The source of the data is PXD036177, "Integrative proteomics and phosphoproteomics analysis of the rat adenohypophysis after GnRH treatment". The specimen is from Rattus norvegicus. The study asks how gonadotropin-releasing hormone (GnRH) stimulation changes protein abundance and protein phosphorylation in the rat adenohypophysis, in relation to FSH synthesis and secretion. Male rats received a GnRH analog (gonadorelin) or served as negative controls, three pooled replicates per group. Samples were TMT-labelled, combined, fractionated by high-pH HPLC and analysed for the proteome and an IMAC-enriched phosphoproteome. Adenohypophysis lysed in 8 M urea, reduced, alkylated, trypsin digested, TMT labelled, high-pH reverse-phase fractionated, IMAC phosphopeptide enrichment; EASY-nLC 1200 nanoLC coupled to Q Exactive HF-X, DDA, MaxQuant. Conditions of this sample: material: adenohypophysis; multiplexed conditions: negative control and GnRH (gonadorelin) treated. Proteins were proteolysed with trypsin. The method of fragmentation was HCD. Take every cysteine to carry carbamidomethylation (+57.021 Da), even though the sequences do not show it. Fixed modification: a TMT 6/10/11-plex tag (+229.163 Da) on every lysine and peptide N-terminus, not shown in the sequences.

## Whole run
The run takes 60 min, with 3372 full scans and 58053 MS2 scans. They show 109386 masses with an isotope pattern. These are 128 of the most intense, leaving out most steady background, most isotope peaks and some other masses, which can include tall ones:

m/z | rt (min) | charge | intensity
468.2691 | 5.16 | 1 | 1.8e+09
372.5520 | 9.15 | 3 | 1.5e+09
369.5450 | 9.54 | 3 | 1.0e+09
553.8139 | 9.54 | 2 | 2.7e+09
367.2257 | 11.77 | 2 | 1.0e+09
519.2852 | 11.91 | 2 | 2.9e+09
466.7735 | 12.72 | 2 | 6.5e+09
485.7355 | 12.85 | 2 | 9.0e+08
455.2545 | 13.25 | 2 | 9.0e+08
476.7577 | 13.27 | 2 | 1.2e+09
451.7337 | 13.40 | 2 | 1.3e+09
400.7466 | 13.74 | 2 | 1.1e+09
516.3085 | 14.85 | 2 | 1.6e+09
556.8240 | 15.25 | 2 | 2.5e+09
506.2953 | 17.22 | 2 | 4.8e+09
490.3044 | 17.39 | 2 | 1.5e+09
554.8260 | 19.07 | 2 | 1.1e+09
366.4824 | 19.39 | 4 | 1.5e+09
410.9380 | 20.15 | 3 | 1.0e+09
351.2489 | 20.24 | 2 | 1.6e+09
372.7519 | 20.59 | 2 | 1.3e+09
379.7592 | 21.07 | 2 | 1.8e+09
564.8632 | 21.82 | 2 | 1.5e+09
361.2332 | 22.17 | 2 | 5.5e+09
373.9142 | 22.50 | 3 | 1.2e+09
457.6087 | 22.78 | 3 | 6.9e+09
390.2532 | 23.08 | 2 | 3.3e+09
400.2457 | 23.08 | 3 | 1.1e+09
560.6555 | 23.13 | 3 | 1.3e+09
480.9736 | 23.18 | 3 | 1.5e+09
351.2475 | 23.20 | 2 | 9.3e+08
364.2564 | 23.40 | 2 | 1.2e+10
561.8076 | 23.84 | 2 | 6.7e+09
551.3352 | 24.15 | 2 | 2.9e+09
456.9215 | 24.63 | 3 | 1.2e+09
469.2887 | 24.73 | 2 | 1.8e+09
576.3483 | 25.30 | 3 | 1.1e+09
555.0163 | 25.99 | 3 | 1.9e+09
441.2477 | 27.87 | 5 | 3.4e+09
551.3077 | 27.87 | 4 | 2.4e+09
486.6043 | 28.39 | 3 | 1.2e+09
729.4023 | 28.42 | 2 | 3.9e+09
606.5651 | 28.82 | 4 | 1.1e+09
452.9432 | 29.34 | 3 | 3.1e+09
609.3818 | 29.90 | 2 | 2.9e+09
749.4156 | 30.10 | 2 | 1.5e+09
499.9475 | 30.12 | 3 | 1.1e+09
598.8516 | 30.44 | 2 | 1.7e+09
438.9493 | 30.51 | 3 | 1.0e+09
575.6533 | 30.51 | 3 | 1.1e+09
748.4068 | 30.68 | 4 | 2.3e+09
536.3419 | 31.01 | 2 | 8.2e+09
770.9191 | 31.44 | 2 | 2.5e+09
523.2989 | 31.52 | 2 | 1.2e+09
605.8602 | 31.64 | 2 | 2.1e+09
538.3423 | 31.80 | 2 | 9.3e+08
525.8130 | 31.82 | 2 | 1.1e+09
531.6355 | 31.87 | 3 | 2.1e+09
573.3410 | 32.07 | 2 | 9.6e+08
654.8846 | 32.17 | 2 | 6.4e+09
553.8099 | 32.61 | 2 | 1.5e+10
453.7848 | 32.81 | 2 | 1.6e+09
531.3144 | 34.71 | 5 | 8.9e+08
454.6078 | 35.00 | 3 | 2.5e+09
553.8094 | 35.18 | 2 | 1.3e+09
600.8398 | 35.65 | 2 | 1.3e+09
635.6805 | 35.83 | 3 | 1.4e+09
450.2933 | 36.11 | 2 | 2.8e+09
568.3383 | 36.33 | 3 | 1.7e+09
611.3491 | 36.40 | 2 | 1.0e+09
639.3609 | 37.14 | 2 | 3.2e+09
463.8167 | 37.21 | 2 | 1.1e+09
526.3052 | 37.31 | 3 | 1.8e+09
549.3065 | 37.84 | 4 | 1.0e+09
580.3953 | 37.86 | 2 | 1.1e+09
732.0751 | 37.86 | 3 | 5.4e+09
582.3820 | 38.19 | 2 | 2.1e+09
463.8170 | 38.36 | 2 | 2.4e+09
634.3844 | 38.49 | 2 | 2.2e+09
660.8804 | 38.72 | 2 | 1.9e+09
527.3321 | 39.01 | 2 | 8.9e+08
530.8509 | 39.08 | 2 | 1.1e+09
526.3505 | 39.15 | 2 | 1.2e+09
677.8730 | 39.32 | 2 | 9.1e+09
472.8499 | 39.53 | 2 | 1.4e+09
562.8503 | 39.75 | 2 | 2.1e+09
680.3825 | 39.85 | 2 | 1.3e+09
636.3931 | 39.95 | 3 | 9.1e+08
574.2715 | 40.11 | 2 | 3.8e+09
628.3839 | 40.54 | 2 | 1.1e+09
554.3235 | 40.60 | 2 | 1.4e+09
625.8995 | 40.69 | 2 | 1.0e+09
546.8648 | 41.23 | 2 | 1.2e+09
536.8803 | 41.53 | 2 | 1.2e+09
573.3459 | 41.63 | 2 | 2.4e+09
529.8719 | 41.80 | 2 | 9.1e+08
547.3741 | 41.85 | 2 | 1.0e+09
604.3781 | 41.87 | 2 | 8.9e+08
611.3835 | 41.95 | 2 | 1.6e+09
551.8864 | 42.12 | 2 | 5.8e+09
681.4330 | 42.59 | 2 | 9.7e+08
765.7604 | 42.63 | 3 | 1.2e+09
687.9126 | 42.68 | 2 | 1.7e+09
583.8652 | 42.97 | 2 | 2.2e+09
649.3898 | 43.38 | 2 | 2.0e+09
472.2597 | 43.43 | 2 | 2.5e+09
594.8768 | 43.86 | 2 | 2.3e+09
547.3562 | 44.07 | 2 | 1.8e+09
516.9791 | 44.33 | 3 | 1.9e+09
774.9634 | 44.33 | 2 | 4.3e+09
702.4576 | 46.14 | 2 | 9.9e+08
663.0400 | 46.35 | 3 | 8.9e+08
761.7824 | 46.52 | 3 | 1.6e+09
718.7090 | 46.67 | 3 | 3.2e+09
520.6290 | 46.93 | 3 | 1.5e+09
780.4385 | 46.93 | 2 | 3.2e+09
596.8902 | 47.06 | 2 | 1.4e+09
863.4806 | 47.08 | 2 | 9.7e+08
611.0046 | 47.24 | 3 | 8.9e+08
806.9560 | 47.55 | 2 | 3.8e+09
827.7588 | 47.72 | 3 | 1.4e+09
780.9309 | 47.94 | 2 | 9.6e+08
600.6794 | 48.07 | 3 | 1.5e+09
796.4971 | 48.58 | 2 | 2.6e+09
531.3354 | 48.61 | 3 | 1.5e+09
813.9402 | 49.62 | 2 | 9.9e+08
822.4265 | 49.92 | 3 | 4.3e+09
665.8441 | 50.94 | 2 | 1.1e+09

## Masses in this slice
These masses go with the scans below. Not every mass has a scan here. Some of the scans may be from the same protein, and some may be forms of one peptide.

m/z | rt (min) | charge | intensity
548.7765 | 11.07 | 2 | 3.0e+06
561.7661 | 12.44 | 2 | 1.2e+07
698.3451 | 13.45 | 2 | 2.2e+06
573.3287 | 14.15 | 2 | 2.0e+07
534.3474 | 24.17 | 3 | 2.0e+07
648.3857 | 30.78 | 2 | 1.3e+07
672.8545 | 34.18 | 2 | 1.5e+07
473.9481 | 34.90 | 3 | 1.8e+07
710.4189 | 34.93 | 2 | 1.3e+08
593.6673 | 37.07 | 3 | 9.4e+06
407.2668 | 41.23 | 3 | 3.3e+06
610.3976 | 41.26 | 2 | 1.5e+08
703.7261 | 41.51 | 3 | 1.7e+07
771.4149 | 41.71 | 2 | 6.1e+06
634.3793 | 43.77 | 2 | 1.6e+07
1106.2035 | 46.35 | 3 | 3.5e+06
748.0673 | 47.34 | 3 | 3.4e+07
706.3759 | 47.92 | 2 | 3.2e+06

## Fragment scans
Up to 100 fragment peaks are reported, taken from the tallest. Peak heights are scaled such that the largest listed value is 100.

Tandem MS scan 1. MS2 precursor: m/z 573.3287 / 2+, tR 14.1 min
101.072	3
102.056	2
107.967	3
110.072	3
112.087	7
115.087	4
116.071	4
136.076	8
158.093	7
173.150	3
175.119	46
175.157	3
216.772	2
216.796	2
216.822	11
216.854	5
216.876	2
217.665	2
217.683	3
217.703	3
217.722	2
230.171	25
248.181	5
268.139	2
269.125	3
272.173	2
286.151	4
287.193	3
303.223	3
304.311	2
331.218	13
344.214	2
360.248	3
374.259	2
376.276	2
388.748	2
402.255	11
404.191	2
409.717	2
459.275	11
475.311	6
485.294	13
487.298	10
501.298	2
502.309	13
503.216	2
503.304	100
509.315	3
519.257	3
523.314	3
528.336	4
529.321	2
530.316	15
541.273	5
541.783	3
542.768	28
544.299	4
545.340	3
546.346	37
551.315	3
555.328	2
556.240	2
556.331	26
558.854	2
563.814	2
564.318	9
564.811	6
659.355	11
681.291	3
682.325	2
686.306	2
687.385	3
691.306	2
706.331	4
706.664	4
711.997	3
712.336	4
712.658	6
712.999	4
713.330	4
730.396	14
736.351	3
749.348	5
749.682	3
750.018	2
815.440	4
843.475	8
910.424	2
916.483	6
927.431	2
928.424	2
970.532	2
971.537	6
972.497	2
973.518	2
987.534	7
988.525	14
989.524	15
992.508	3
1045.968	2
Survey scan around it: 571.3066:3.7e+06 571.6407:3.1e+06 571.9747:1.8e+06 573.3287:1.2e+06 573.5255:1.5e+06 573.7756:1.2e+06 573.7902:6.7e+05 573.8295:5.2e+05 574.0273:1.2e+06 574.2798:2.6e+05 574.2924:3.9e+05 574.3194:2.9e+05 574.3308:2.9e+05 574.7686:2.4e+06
Rank 1: TQAEALQR
ID confidence: confident, 99%
Also possible: -
Source protein: Immunity-related GTPase Q (Irgq, A0ABK0M2S5)
Identified fragments: 101.072 (imm Q); 102.056 (imm E); 112.087 (imm R-NH3); 158.093 (y1-NH3+); 175.119 (y1+); 230.171 (intact tag); 286.151 (y2-NH3+); 303.223 (a1+); 331.218 (b1+); 459.275 (b2+); 487.298 (y4+); 530.316 (b3+); 564.318 (precursor-H2O++); 564.811 (precursor-NH3++); 659.355 (b4+); 687.385 (y6+); 730.396 (b5+); 815.440 (y7+); 843.475 (b6+); 971.537 (b7+)

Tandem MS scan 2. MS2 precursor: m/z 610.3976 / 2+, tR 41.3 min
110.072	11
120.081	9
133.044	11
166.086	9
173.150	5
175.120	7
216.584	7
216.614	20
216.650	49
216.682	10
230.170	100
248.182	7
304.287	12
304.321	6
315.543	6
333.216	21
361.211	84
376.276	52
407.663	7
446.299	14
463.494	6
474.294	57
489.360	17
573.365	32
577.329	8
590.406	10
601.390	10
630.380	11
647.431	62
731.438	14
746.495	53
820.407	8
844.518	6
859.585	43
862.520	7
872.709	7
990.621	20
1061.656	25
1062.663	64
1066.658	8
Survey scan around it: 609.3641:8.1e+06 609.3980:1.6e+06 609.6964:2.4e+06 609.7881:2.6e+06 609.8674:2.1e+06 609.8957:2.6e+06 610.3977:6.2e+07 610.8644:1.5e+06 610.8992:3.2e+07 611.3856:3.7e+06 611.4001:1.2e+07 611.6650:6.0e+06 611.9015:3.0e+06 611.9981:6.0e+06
Rank 1: MIVGTLK
ID confidence: confident, 99%
Also possible: -
Source protein: U6 snRNA-associated Sm-like protein LSm8 (Lsm8, A6IE42)
Identified fragments: 230.170 (intact tag); 333.216 (a1+); 361.211 (b1+); 376.276 (y1+); 446.299 (a2+); 474.294 (b2+); 489.360 (y2+); 573.365 (b3+); 590.406 (y3+); 601.390 (precursor-H2O++); 630.380 (b4+); 647.431 (y4+); 731.438 (b5+); 746.495 (y5+); 844.518 (b6+); 859.585 (y6+)

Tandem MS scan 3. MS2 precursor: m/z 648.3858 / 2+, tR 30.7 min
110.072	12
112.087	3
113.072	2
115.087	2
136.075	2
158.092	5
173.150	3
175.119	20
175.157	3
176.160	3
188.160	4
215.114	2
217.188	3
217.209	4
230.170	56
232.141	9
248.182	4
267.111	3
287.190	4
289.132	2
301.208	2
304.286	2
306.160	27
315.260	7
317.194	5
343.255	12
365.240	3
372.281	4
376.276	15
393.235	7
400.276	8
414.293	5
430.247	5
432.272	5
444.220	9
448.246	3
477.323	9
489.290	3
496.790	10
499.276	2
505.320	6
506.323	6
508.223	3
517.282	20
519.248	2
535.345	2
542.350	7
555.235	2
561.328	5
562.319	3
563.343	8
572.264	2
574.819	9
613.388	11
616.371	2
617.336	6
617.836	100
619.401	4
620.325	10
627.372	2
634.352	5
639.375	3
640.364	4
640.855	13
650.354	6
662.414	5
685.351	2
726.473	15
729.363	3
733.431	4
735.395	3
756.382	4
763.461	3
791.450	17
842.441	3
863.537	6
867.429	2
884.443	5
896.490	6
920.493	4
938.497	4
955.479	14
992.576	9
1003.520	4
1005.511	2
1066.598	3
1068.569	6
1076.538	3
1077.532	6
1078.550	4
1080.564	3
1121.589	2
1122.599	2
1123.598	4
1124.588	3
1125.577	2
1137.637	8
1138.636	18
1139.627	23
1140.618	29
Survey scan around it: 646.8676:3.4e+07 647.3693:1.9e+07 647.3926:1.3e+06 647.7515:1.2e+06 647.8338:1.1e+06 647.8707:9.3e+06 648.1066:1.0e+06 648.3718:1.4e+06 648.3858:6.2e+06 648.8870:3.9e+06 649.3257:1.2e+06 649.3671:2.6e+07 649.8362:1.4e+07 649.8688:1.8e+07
Rank 1: GLYVEEK
ID confidence: probable, 90%
Also possible: -
Source protein: Elongation factor-like GTPase 1 (Efl1, A6JCK4)
Identified fragments: 136.075 (imm Y); 230.170 (intact tag); 287.190 (b1+); 372.281 (a2+); 376.276 (y1+); 400.276 (b2+); 505.320 (y2+); 535.345 (a3+); 563.343 (b3+); 617.336 (y3-NH3+); 634.352 (y3+); 639.375 (precursor-H2O++); 662.414 (b4+); 733.431 (y4+); 763.461 (a5+); 791.450 (b5+); 896.490 (y5+); 920.493 (b6+)
Likely co-fragmented peptide: LAQALHEMR, 2+, precursor 649.36. Ions: 175.119 (y1+); 306.160 (y2+); 414.293 (b2+); 542.350 (b3+); 572.264 (y4+); 613.388 (b4+); 726.473 (b5+); 756.382 (y6+); 884.443 (y7+); 955.479 (y8+); 992.576 (b7+)

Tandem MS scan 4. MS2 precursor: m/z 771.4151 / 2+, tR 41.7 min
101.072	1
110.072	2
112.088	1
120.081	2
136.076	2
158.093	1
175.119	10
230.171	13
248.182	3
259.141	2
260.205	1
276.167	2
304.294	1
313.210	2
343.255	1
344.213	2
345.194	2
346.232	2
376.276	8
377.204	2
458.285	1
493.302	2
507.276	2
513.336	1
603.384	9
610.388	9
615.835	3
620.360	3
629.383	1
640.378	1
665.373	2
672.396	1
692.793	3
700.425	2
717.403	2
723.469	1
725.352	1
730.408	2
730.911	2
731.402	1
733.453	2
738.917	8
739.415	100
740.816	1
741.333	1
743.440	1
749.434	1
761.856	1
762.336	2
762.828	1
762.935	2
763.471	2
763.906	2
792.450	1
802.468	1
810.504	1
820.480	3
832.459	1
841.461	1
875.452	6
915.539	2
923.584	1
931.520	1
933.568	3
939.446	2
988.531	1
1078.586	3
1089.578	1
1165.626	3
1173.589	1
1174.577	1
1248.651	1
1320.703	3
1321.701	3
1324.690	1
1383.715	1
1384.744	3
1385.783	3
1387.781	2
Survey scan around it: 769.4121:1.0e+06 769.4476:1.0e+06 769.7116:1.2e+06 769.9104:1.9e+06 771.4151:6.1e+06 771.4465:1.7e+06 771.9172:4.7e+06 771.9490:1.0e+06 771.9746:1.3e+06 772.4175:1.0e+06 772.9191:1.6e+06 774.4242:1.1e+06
Rank 1: M(ox)SFVNDLTITR
ID confidence: probable, 90%
Also possible: -
Source protein: Adipocyte plasma membrane-associated protein (Apmap, Q7TP48)
Identified fragments: 112.088 (imm R-NH3); 120.081 (imm F); 158.093 (y1-NH3+); 175.119 (y1+); 230.171 (intact tag); 259.141 (y2-NH3+); 276.167 (y2+); 377.204 (b1+); 603.384 (y5+); 739.415 (precursor-CH4SO++); 832.459 (y7+); 875.452 (b6-CH4SO+); 931.520 (y8+); 939.446 (b6+); 988.531 (b7-CH4SO+); 1078.586 (y9+); 1089.578 (b8-CH4SO+); 1165.626 (y10+); 1248.651 (b9-H2O+)
Likely co-fragmented peptide: NYLLSLPHK, 2+, precursor 771.98. Ions: 376.276 (y1+); 507.276 (b2+); 513.336 (y2+); 610.388 (y3+); 620.360 (b3+); 723.469 (y4+); 810.504 (y5+); 820.480 (b5+); 923.584 (y6+); 933.568 (b6+)

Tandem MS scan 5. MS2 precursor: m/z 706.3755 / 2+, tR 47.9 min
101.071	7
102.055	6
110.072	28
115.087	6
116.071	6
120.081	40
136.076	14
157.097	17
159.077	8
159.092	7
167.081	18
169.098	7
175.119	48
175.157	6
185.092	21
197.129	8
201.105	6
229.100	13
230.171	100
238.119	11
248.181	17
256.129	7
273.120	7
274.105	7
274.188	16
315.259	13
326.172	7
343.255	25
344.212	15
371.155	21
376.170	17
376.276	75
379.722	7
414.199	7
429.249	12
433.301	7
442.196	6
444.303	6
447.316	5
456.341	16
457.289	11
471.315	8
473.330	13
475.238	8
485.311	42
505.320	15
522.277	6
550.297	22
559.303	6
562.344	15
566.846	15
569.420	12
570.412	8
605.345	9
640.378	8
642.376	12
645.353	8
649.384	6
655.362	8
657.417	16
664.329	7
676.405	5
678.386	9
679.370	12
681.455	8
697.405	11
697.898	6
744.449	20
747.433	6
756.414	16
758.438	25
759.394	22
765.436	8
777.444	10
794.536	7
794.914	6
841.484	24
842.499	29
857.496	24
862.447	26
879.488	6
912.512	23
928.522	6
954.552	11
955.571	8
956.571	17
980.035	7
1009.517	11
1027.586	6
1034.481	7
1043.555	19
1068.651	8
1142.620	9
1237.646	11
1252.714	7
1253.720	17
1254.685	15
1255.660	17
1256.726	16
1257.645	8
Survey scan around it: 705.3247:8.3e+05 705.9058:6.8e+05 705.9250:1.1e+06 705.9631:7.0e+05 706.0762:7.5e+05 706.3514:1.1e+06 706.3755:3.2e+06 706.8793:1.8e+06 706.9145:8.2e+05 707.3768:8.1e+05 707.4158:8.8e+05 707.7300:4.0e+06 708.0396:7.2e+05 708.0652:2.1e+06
Rank 1: LQFEDFIDR
ID confidence: confident, 98%
Also possible: -
Source protein: TIMELESS-interacting protein (Tipin, Q4QR88)
Identified fragments: 101.071 (imm Q); 102.055 (imm E); 120.081 (imm F); 175.119 (y1+); 230.171 (intact tag); 273.120 (y2-NH3+); 315.259 (a1+); 343.255 (b1+); 471.315 (b2+); 550.297 (y4+); 747.433 (b4+); 862.447 (b5+); 1009.517 (b6+); 1237.646 (b8+)

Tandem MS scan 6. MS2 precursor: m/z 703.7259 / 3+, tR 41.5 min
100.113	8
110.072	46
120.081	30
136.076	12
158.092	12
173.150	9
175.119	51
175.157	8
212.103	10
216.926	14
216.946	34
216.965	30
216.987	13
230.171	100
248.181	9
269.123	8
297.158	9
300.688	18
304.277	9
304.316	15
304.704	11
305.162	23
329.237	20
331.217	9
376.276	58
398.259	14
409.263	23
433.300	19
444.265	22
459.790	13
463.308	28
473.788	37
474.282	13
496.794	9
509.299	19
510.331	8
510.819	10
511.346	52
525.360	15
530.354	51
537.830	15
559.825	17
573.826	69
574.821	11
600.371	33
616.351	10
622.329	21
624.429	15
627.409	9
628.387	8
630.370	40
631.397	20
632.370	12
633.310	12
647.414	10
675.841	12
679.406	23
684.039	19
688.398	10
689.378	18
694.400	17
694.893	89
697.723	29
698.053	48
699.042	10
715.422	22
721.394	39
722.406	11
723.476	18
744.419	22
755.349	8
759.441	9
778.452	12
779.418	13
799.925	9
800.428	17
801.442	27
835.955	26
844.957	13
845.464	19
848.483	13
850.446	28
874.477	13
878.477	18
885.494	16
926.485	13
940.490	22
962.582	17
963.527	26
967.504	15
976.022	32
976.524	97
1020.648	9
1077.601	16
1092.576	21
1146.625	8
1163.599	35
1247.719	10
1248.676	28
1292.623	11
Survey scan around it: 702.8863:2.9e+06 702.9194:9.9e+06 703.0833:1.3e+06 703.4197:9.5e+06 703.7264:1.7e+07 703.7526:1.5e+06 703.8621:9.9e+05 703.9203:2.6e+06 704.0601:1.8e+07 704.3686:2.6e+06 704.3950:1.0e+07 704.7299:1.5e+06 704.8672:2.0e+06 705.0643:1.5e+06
Rank 1: TKEEAELEVNSVFR
ID confidence: confident, 99%
Also possible: -
Source protein: UMP-CMP kinase 2, mitochondrial (Cmpk2, D3ZC63)
Identified fragments: 120.081 (imm F); 158.092 (y1-NH3+); 175.119 (y1+); 230.171 (intact tag); 305.162 (y2-NH3+); 331.217 (b1+); 409.263 (b3++); 473.788 (b4++); 509.299 (b5++); 573.826 (b6++); 616.351 (internal KEE); 622.329 (y5+); 630.370 (b7++); 694.893 (b8++); 697.723 (precursor-H2O+++); 698.053 (precursor-NH3+++); 721.394 (y6+); 744.419 (b9++); 801.442 (b10++); 835.955 (b11-H2O++); 844.957 (b11++); 845.464 (b11++ M+1); 850.446 (y7+); 885.494 (b12-H2O++); 963.527 (y8+); 1092.576 (y9+); 1146.625 (b6+); 1163.599 (y10+); 1292.623 (y11+)

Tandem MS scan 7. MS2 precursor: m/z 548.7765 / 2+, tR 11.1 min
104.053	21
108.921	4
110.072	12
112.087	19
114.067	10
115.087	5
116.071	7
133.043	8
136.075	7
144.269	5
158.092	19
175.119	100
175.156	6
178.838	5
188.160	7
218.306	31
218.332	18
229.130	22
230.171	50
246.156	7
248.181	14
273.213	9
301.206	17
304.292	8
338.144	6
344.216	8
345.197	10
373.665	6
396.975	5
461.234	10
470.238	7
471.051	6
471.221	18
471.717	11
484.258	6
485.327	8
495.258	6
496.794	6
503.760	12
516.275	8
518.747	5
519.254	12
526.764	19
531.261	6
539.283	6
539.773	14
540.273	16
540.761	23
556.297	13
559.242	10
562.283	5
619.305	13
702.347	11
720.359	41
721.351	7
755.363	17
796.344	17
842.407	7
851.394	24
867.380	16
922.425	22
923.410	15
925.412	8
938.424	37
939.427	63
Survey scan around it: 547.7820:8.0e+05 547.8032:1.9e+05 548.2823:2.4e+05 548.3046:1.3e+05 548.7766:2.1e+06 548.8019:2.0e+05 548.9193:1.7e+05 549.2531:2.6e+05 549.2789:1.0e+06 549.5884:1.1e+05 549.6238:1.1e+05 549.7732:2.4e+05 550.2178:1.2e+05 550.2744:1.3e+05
Rank 1: ACTGTMAR
ID confidence: confident, 99%
Also possible: -
Source protein: UMP-CMP kinase 2, mitochondrial (Cmpk2, D3ZC63)
Identified fragments: 104.053 (imm M); 112.087 (imm R-NH3); 133.043 (imm C(cam)); 158.092 (y1-NH3+); 175.119 (y1+); 229.130 (y2-NH3+); 230.171 (intact tag); 246.156 (y2+); 273.213 (a1+); 301.206 (b1+); 461.234 (b2+); 539.773 (precursor-H2O++); 540.273 (precursor-H2O++ M+1); 562.283 (b3+); 619.305 (b4+); 702.347 (b5-H2O+); 720.359 (b5+); 796.344 (y7+); 851.394 (b6+); 922.425 (b7+)

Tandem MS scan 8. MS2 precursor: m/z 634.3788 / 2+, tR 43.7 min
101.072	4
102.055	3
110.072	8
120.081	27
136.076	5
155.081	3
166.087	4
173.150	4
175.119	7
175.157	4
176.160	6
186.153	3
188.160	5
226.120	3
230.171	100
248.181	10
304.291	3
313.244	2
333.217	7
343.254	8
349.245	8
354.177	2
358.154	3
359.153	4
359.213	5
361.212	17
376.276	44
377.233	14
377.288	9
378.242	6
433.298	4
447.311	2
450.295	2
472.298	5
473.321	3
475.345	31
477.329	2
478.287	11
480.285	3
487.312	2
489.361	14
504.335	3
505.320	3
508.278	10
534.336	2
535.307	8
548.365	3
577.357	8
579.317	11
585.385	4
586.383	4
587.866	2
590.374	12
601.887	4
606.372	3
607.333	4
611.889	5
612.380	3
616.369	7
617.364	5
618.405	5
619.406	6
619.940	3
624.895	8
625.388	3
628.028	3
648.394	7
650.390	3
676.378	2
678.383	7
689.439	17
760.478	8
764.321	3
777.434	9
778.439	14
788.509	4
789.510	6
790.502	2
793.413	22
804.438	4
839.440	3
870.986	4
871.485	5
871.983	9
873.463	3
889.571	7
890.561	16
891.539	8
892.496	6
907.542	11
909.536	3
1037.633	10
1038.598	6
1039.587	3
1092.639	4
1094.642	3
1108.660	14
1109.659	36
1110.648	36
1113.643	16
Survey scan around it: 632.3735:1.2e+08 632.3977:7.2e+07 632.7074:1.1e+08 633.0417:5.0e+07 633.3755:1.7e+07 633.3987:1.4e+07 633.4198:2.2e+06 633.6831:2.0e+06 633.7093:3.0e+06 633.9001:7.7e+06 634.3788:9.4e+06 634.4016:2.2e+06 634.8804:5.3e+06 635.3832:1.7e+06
Rank 1: MFAVDVK
ID confidence: confident, 99%
Also possible: -
Source protein: Elongation factor-like GTPase 1 (Efl1, A6JCK4)
Identified fragments: 120.081 (imm F); 230.171 (intact tag); 333.217 (a1+); 361.212 (b1+); 376.276 (y1+); 475.345 (y2+); 480.285 (a2+); 508.278 (b2+); 579.317 (b3+); 590.374 (y3+); 650.390 (a4+); 678.383 (b4+); 689.439 (y4+); 760.478 (y5+); 793.413 (b5+); 892.496 (b6+); 907.542 (y6+)
Likely co-fragmented peptide: FTVAELK, 2+, precursor 633.40. Ions: 478.287 (b2+); 489.361 (y2+); 577.357 (b3+); 618.405 (y3+); 648.394 (b4+); 777.434 (b5+); 788.509 (y5+)

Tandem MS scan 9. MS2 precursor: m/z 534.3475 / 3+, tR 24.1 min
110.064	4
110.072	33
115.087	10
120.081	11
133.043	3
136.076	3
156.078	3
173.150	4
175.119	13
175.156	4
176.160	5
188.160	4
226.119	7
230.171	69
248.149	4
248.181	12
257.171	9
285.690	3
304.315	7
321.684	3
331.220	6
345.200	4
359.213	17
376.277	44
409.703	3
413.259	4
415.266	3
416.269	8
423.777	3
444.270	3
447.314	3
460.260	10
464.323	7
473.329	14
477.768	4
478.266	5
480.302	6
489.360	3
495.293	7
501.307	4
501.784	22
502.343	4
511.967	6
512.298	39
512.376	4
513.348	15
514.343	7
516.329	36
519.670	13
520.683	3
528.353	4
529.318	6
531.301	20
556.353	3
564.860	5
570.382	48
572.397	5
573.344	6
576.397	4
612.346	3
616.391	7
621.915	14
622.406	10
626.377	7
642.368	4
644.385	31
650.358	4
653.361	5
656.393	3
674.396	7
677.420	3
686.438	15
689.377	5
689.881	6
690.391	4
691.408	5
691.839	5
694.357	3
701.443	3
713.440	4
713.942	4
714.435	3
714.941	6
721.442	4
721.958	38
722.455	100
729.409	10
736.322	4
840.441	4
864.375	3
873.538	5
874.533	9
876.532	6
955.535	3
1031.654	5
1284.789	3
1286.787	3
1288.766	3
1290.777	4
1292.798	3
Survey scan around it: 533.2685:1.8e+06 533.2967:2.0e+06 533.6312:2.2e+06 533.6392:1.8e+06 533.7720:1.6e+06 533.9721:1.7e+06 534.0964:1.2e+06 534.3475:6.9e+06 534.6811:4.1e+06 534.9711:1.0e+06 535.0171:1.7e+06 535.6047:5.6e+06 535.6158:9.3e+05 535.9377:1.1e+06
Rank 1: ETITKPPK
ID confidence: confident, 99%
Also possible: -
Source protein: Elongation factor-like GTPase 1 (Efl1, A6JCK4)
Identified fragments: 230.171 (intact tag); 285.690 (y3++); 331.220 (a1+); 359.213 (b1+); 376.277 (y1+); 460.260 (b2+); 464.323 (y4++); 473.329 (y2+); 516.329 (b5++); 564.860 (b6++); 570.382 (y3+); 572.397 (internal ITK); 573.344 (b3+); 621.915 (y7++); 674.396 (b4+); 1031.654 (b5+)

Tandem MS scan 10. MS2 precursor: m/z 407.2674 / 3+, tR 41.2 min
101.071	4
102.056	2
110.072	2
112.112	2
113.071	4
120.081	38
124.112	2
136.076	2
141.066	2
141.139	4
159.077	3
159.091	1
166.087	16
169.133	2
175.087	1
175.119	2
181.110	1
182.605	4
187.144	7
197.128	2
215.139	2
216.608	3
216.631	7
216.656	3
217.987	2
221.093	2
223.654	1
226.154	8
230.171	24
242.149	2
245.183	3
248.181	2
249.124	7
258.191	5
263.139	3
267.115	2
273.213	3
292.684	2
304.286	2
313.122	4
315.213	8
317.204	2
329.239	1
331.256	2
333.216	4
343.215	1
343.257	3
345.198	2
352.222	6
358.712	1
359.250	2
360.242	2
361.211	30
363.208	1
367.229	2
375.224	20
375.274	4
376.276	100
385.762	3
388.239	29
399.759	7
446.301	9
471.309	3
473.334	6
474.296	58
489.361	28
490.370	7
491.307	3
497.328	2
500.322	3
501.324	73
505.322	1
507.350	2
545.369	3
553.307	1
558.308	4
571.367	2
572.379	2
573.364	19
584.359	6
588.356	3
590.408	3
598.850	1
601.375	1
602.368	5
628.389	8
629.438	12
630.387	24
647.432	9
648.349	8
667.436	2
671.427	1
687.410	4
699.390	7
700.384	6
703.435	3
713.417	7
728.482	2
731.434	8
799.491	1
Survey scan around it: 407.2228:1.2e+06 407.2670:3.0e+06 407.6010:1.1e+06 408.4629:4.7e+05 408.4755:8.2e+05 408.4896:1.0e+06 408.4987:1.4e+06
The same neutral mass as scan 2, at another charge and at about the same time. Recurring here: scan 2's b2+, b3+, b4+, b5+, y1+, y2+, y3+ and y4+.
Rank 1: MIVGTLK
ID confidence: confident, 99%
Also possible: -
Source protein: U6 snRNA-associated Sm-like protein LSm8 (Lsm8, A6IE42)
Identified fragments: 141.066 (internal GT-H2O); 159.077 (internal GT); 187.144 (internal TL-CO); 197.128 (internal TL-H2O); 215.139 (internal TL); 230.171 (intact tag); 245.183 (y2++); 315.213 (y4-H2O++); 333.216 (a1+); 359.250 (y1-NH3+); 361.211 (b1+); 376.276 (y1+); 446.301 (a2+); 474.296 (b2+); 489.361 (y2+); 545.369 (a3+); 573.364 (b3+); 590.408 (y3+); 630.387 (b4+); 647.432 (y4+); 703.435 (a5+); 713.417 (b5-H2O+); 728.482 (y5-H2O+); 731.434 (b5+)

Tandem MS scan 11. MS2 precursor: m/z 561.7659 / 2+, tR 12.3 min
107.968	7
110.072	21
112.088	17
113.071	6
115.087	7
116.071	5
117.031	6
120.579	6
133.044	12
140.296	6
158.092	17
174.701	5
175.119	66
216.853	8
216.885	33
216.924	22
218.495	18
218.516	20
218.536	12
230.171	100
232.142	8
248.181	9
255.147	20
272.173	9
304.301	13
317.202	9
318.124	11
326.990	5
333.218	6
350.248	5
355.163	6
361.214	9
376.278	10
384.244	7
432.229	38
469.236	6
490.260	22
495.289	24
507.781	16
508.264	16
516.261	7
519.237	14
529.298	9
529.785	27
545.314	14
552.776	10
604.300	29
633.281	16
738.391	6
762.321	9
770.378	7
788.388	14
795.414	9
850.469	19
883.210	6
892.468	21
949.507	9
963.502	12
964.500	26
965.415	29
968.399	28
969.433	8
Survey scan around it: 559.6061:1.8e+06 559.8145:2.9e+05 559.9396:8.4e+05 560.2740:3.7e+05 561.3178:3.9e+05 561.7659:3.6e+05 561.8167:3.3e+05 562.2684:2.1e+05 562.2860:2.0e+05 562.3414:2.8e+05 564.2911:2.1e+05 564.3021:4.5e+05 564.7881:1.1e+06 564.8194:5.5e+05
Rank 1: MENPSCR
ID confidence: confident, 98%
Also possible: -
Source protein: UMP-CMP kinase 2, mitochondrial (Cmpk2, D3ZC63)
Identified fragments: 112.088 (imm R-NH3); 133.044 (imm C(cam)); 158.092 (y1-NH3+); 175.119 (y1+); 230.171 (intact tag); 318.124 (y2-NH3+); 333.218 (a1+); 361.214 (b1+); 490.260 (b2+); 519.237 (y4+); 604.300 (b3+); 633.281 (y5+); 762.321 (y6+); 770.378 (b5-H2O+); 788.388 (b5+)

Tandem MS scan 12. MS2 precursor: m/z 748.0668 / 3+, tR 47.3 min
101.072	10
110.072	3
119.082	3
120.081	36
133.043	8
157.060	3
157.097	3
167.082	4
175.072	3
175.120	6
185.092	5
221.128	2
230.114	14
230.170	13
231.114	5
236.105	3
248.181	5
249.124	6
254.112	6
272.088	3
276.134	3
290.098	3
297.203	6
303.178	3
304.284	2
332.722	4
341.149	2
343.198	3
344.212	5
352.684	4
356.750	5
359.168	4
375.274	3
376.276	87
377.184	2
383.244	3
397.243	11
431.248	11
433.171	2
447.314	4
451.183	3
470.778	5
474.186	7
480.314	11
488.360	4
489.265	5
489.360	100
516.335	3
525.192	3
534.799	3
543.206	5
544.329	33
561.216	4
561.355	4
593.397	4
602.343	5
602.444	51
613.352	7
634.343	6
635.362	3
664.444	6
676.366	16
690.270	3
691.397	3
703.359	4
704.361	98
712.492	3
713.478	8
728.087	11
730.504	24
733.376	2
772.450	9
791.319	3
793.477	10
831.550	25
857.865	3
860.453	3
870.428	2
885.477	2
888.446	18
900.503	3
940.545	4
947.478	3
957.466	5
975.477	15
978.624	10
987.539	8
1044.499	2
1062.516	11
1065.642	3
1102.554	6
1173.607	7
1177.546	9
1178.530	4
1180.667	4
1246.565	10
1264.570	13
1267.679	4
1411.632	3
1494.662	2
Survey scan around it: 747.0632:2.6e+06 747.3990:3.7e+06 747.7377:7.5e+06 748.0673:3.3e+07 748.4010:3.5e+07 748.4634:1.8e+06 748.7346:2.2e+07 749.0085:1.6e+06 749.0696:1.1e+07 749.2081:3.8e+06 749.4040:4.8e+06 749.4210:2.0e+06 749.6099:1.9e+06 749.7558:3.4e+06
Rank 1: LHLAEFQ(deam)ADSQGLLWQR
ID confidence: likely, 75%
Also possible: LHLAEFQADSQGLLWQR isolated at M+1 [unlikely, 15%]
The 1 Da shift has two readings: isotope or deamidation.
Source protein: UMP-CMP kinase 2, mitochondrial (Cmpk2, D3ZC63)
Identified fragments, assuming the first: 101.072 (imm Q); 110.072 (imm H); 120.081 (imm F); 175.120 (y1+); 230.170 (intact tag); 297.203 (b3++); 303.178 (y2+); 332.722 (b4++); 397.243 (b5++); 470.778 (b6++); 480.314 (b2+); 489.265 (y3+); 593.397 (b3+); 602.343 (y4+); 664.444 (b4+); 772.450 (y6+); 793.477 (b5+); 900.503 (y7+); 940.545 (b6+); 987.539 (y8+); 1102.554 (y9+); 1173.607 (y10+)
Likely co-fragmented peptide: NSLCPSSSNSFTQLLK, 3+, precursor 747.74. Ions: 376.276 (y1+); 431.248 (b2+); 489.360 (y2+); 544.329 (b3+); 602.444 (y3+); 704.361 (b4+); 730.504 (y4+); 831.550 (y5+); 888.446 (b6+); 975.477 (b7+); 978.624 (y6+); 1062.516 (b8+)

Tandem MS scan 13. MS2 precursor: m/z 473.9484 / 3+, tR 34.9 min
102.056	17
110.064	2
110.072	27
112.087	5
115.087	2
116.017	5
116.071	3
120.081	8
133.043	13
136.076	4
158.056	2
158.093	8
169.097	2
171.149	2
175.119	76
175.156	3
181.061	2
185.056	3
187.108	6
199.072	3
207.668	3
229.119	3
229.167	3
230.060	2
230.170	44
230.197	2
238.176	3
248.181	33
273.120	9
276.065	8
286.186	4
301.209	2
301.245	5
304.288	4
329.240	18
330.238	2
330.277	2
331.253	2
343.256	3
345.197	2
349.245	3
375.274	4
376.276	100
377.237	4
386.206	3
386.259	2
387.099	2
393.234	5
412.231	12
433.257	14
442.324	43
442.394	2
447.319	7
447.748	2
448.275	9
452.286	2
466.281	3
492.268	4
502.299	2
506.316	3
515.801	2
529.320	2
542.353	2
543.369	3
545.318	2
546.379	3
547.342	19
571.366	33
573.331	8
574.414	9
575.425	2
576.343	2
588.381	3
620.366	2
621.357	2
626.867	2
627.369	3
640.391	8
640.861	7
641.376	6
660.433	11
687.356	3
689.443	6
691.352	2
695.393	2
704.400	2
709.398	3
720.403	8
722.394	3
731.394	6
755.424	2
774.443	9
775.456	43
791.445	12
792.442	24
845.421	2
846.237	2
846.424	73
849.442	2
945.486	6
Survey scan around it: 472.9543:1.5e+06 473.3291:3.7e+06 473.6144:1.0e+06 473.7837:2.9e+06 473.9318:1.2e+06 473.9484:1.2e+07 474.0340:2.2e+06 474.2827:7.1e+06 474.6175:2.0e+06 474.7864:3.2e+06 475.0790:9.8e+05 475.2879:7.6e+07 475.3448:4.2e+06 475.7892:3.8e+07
Rank 1: VIECDVVK
ID confidence: confident, 99%
Also possible: -
Source protein: RNA-binding protein 14 (Rbm14, M0R9Q1)
Identified fragments: 102.056 (imm E); 133.043 (imm C(cam)); 230.170 (intact tag); 238.176 (y2++); 301.245 (a1+); 329.240 (b1+); 376.276 (y1+); 442.324 (b2+); 543.369 (a3+); 571.366 (b3+); 574.414 (y3+); 689.443 (y4+); 731.394 (b4+); 846.424 (b5+); 945.486 (b6+)

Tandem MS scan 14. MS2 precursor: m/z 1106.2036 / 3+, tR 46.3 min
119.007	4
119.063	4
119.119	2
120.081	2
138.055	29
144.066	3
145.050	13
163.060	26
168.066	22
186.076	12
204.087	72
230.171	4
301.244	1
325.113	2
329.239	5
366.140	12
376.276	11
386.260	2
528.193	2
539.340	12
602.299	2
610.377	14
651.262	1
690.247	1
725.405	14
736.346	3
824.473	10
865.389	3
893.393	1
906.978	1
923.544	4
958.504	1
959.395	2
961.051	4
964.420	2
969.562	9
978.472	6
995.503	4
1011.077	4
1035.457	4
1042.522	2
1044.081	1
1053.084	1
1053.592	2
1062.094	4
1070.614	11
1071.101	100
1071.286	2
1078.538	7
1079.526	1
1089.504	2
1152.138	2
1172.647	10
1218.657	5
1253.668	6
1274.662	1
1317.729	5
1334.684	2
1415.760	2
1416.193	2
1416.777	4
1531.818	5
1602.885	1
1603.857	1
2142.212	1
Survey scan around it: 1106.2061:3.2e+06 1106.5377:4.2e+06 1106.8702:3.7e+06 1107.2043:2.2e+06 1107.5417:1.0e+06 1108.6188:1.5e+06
Rank 1: VGPN(HexNAc2Hex6)GTLFVVDAYK
ID confidence: probable, 90%
Also possible: -
Source protein: Adipocyte plasma membrane-associated protein (Apmap, Q7TP48)
Identified fragments: 120.081 (imm F); 138.055 (oxonium HexNAc fragment); 144.066 (oxonium HexNAc fragment); 168.066 (oxonium HexNAc-2H2O); 186.076 (oxonium HexNAc-H2O); 204.087 (oxonium HexNAc); 230.171 (intact tag); 301.244 (a1+); 329.239 (b1+); 366.140 (oxonium HexHexNAc); 376.276 (y1+); 386.260 (b2+); 528.193 (oxonium Hex2HexNAc); 539.340 (y2+); 610.377 (y3+); 725.405 (y4+); 824.473 (y5+); 923.544 (y6+); 969.562 (Y0++); 1053.592 (y7-NH3+); 1070.614 (y7+); 1071.101 (Y1++); 1172.647 (Y2++); 1253.668 (Y3++); 1334.684 (Y4++)

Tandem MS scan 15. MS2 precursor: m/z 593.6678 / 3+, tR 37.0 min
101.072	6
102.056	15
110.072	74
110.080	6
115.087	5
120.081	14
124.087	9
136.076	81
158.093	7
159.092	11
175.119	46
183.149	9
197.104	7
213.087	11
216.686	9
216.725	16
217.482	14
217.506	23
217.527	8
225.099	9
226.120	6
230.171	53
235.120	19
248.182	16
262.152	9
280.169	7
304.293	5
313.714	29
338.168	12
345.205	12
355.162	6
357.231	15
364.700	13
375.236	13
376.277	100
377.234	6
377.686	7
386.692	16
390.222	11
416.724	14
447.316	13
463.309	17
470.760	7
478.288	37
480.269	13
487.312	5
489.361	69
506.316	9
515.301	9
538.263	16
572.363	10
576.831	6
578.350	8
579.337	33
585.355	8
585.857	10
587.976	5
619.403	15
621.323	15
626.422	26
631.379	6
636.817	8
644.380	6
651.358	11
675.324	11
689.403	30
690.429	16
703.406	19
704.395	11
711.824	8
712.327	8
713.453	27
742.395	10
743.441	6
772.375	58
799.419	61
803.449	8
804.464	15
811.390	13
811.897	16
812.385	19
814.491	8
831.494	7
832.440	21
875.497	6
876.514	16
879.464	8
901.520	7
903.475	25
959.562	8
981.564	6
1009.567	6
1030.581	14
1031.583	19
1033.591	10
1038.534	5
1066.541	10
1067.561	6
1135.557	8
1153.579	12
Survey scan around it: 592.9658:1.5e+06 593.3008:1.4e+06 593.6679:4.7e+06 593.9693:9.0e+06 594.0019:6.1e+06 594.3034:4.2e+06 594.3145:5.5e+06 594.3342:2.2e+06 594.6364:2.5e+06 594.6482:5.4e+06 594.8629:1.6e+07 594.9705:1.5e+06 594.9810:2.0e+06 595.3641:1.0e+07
Rank 1: FTPQEAYSHLK
ID confidence: confident, 99%
Also possible: -
Source protein: Elongation factor-like GTPase 1 (Efl1, A6JCK4)
Identified fragments: 101.072 (imm Q); 102.056 (imm E); 110.072 (imm H); 120.081 (imm F); 136.076 (imm Y); 230.171 (intact tag); 313.714 (y3++); 355.162 (internal PQE); 357.231 (y4++); 376.277 (y1+); 377.234 (b1+); 478.288 (b2+); 489.361 (y2+); 626.422 (y3+); 636.817 (b9-H2O++); 651.358 (y9++); 703.406 (b4+); 713.453 (y4+); 832.440 (b5+); 876.514 (y5+); 903.475 (b6+); 1066.541 (b7+); 1135.557 (b8-H2O+); 1153.579 (b8+)
Likely co-fragmented peptide: SYVYGPIPHTFDR, 3+, precursor 594.31. Ions: 175.119 (y1+); 480.269 (b2+); 538.263 (y4+); 579.337 (b3+); 675.324 (y5+); 742.395 (b4+); 772.375 (y6+); 799.419 (b5+)

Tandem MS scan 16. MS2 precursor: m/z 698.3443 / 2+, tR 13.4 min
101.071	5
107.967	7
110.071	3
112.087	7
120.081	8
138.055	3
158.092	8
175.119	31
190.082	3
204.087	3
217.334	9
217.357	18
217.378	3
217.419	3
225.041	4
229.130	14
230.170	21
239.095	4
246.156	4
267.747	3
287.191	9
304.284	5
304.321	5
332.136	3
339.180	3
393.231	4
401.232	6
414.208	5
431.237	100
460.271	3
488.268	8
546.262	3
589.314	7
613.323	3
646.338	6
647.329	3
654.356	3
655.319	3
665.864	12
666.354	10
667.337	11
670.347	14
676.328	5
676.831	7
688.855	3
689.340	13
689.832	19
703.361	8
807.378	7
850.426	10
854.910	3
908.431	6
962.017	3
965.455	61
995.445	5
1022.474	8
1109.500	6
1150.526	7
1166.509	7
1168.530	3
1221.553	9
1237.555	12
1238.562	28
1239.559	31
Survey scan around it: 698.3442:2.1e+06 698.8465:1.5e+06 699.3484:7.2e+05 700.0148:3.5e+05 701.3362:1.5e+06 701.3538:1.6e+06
Rank 1: GNSTGGFDGQAR
ID confidence: confident, 99%
Also possible: -
Source protein: RNA-binding protein 14 (Rbm14, M0R9Q1)
Identified fragments: 101.071 (imm Q); 112.087 (imm R-NH3); 120.081 (imm F); 158.092 (y1-NH3+); 175.119 (y1+); 229.130 (y2-NH3+); 230.170 (intact tag); 246.156 (y2+); 287.191 (b1+); 401.232 (b2+); 414.208 (y4-NH3+); 431.237 (y4+); 460.271 (a3+); 488.268 (b3+); 546.262 (y5+); 589.314 (b4+); 646.338 (b5+); 689.340 (precursor-H2O++); 689.832 (precursor-NH3++); 703.361 (b6+); 807.378 (y8+); 850.426 (b7+); 908.431 (y9+); 965.455 (b8+); 995.445 (y10+); 1022.474 (b9+); 1109.500 (y11+); 1150.526 (b10+); 1221.553 (b11+)

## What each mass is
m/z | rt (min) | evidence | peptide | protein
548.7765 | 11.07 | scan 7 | ACTGTMAR | Cmpk2
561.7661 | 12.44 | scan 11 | MENPSCR | Cmpk2
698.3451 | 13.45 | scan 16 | GNSTGGFDGQAR | Rbm14
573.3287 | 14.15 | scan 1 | TQAEALQR | Irgq
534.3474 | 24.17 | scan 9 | ETITKPPK | Efl1
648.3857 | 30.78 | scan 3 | GLYVEEK | Efl1
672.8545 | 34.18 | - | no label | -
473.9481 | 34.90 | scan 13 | VIECDVVK | Rbm14
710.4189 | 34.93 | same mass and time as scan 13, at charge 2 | VIECDVVK | Rbm14
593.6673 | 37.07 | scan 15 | FTPQEAYSHLK | Efl1
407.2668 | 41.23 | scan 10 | MIVGTLK | Lsm8
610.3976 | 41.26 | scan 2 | MIVGTLK | Lsm8
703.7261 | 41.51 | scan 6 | TKEEAELEVNSVFR | Cmpk2
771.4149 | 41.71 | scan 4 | M(ox)SFVNDLTITR | Apmap
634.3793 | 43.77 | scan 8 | MFAVDVK | Efl1
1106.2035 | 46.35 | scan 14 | VGPN(HexNAc2Hex6)GTLFVVDAYK | Apmap
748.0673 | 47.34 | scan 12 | LHLAEFQ(deam)ADSQGLLWQR (uncertain) | Cmpk2
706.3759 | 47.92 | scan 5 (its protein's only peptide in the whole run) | LQFEDFIDR | Tipin (rests on one peptide)

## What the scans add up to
- Scans 3, 8, 9 and 15: 4 peptides of Elongation factor-like GTPase 1 (Efl1, A6JCK4). These scans cover residues 157-167, 417-423, 694-701 and 1106-1112 of its 1127 residues.
- Scans 4 and 14: 2 peptides of Adipocyte plasma membrane-associated protein (Apmap, Q7TP48). These scans cover residues 117-130 and 157-167 of its 376 residues.
- Scans 6, 7, 11 and 12: 4 peptides of UMP-CMP kinase 2, mitochondrial (Cmpk2, D3ZC63). These scans cover residues 26-33, 159-175, 394-407 and 417-423 of its 447 residues.
- Scans 13 and 16: 2 peptides of RNA-binding protein 14 (Rbm14, M0R9Q1). These scans cover residues 105-112 and 192-203 of its 669 residues.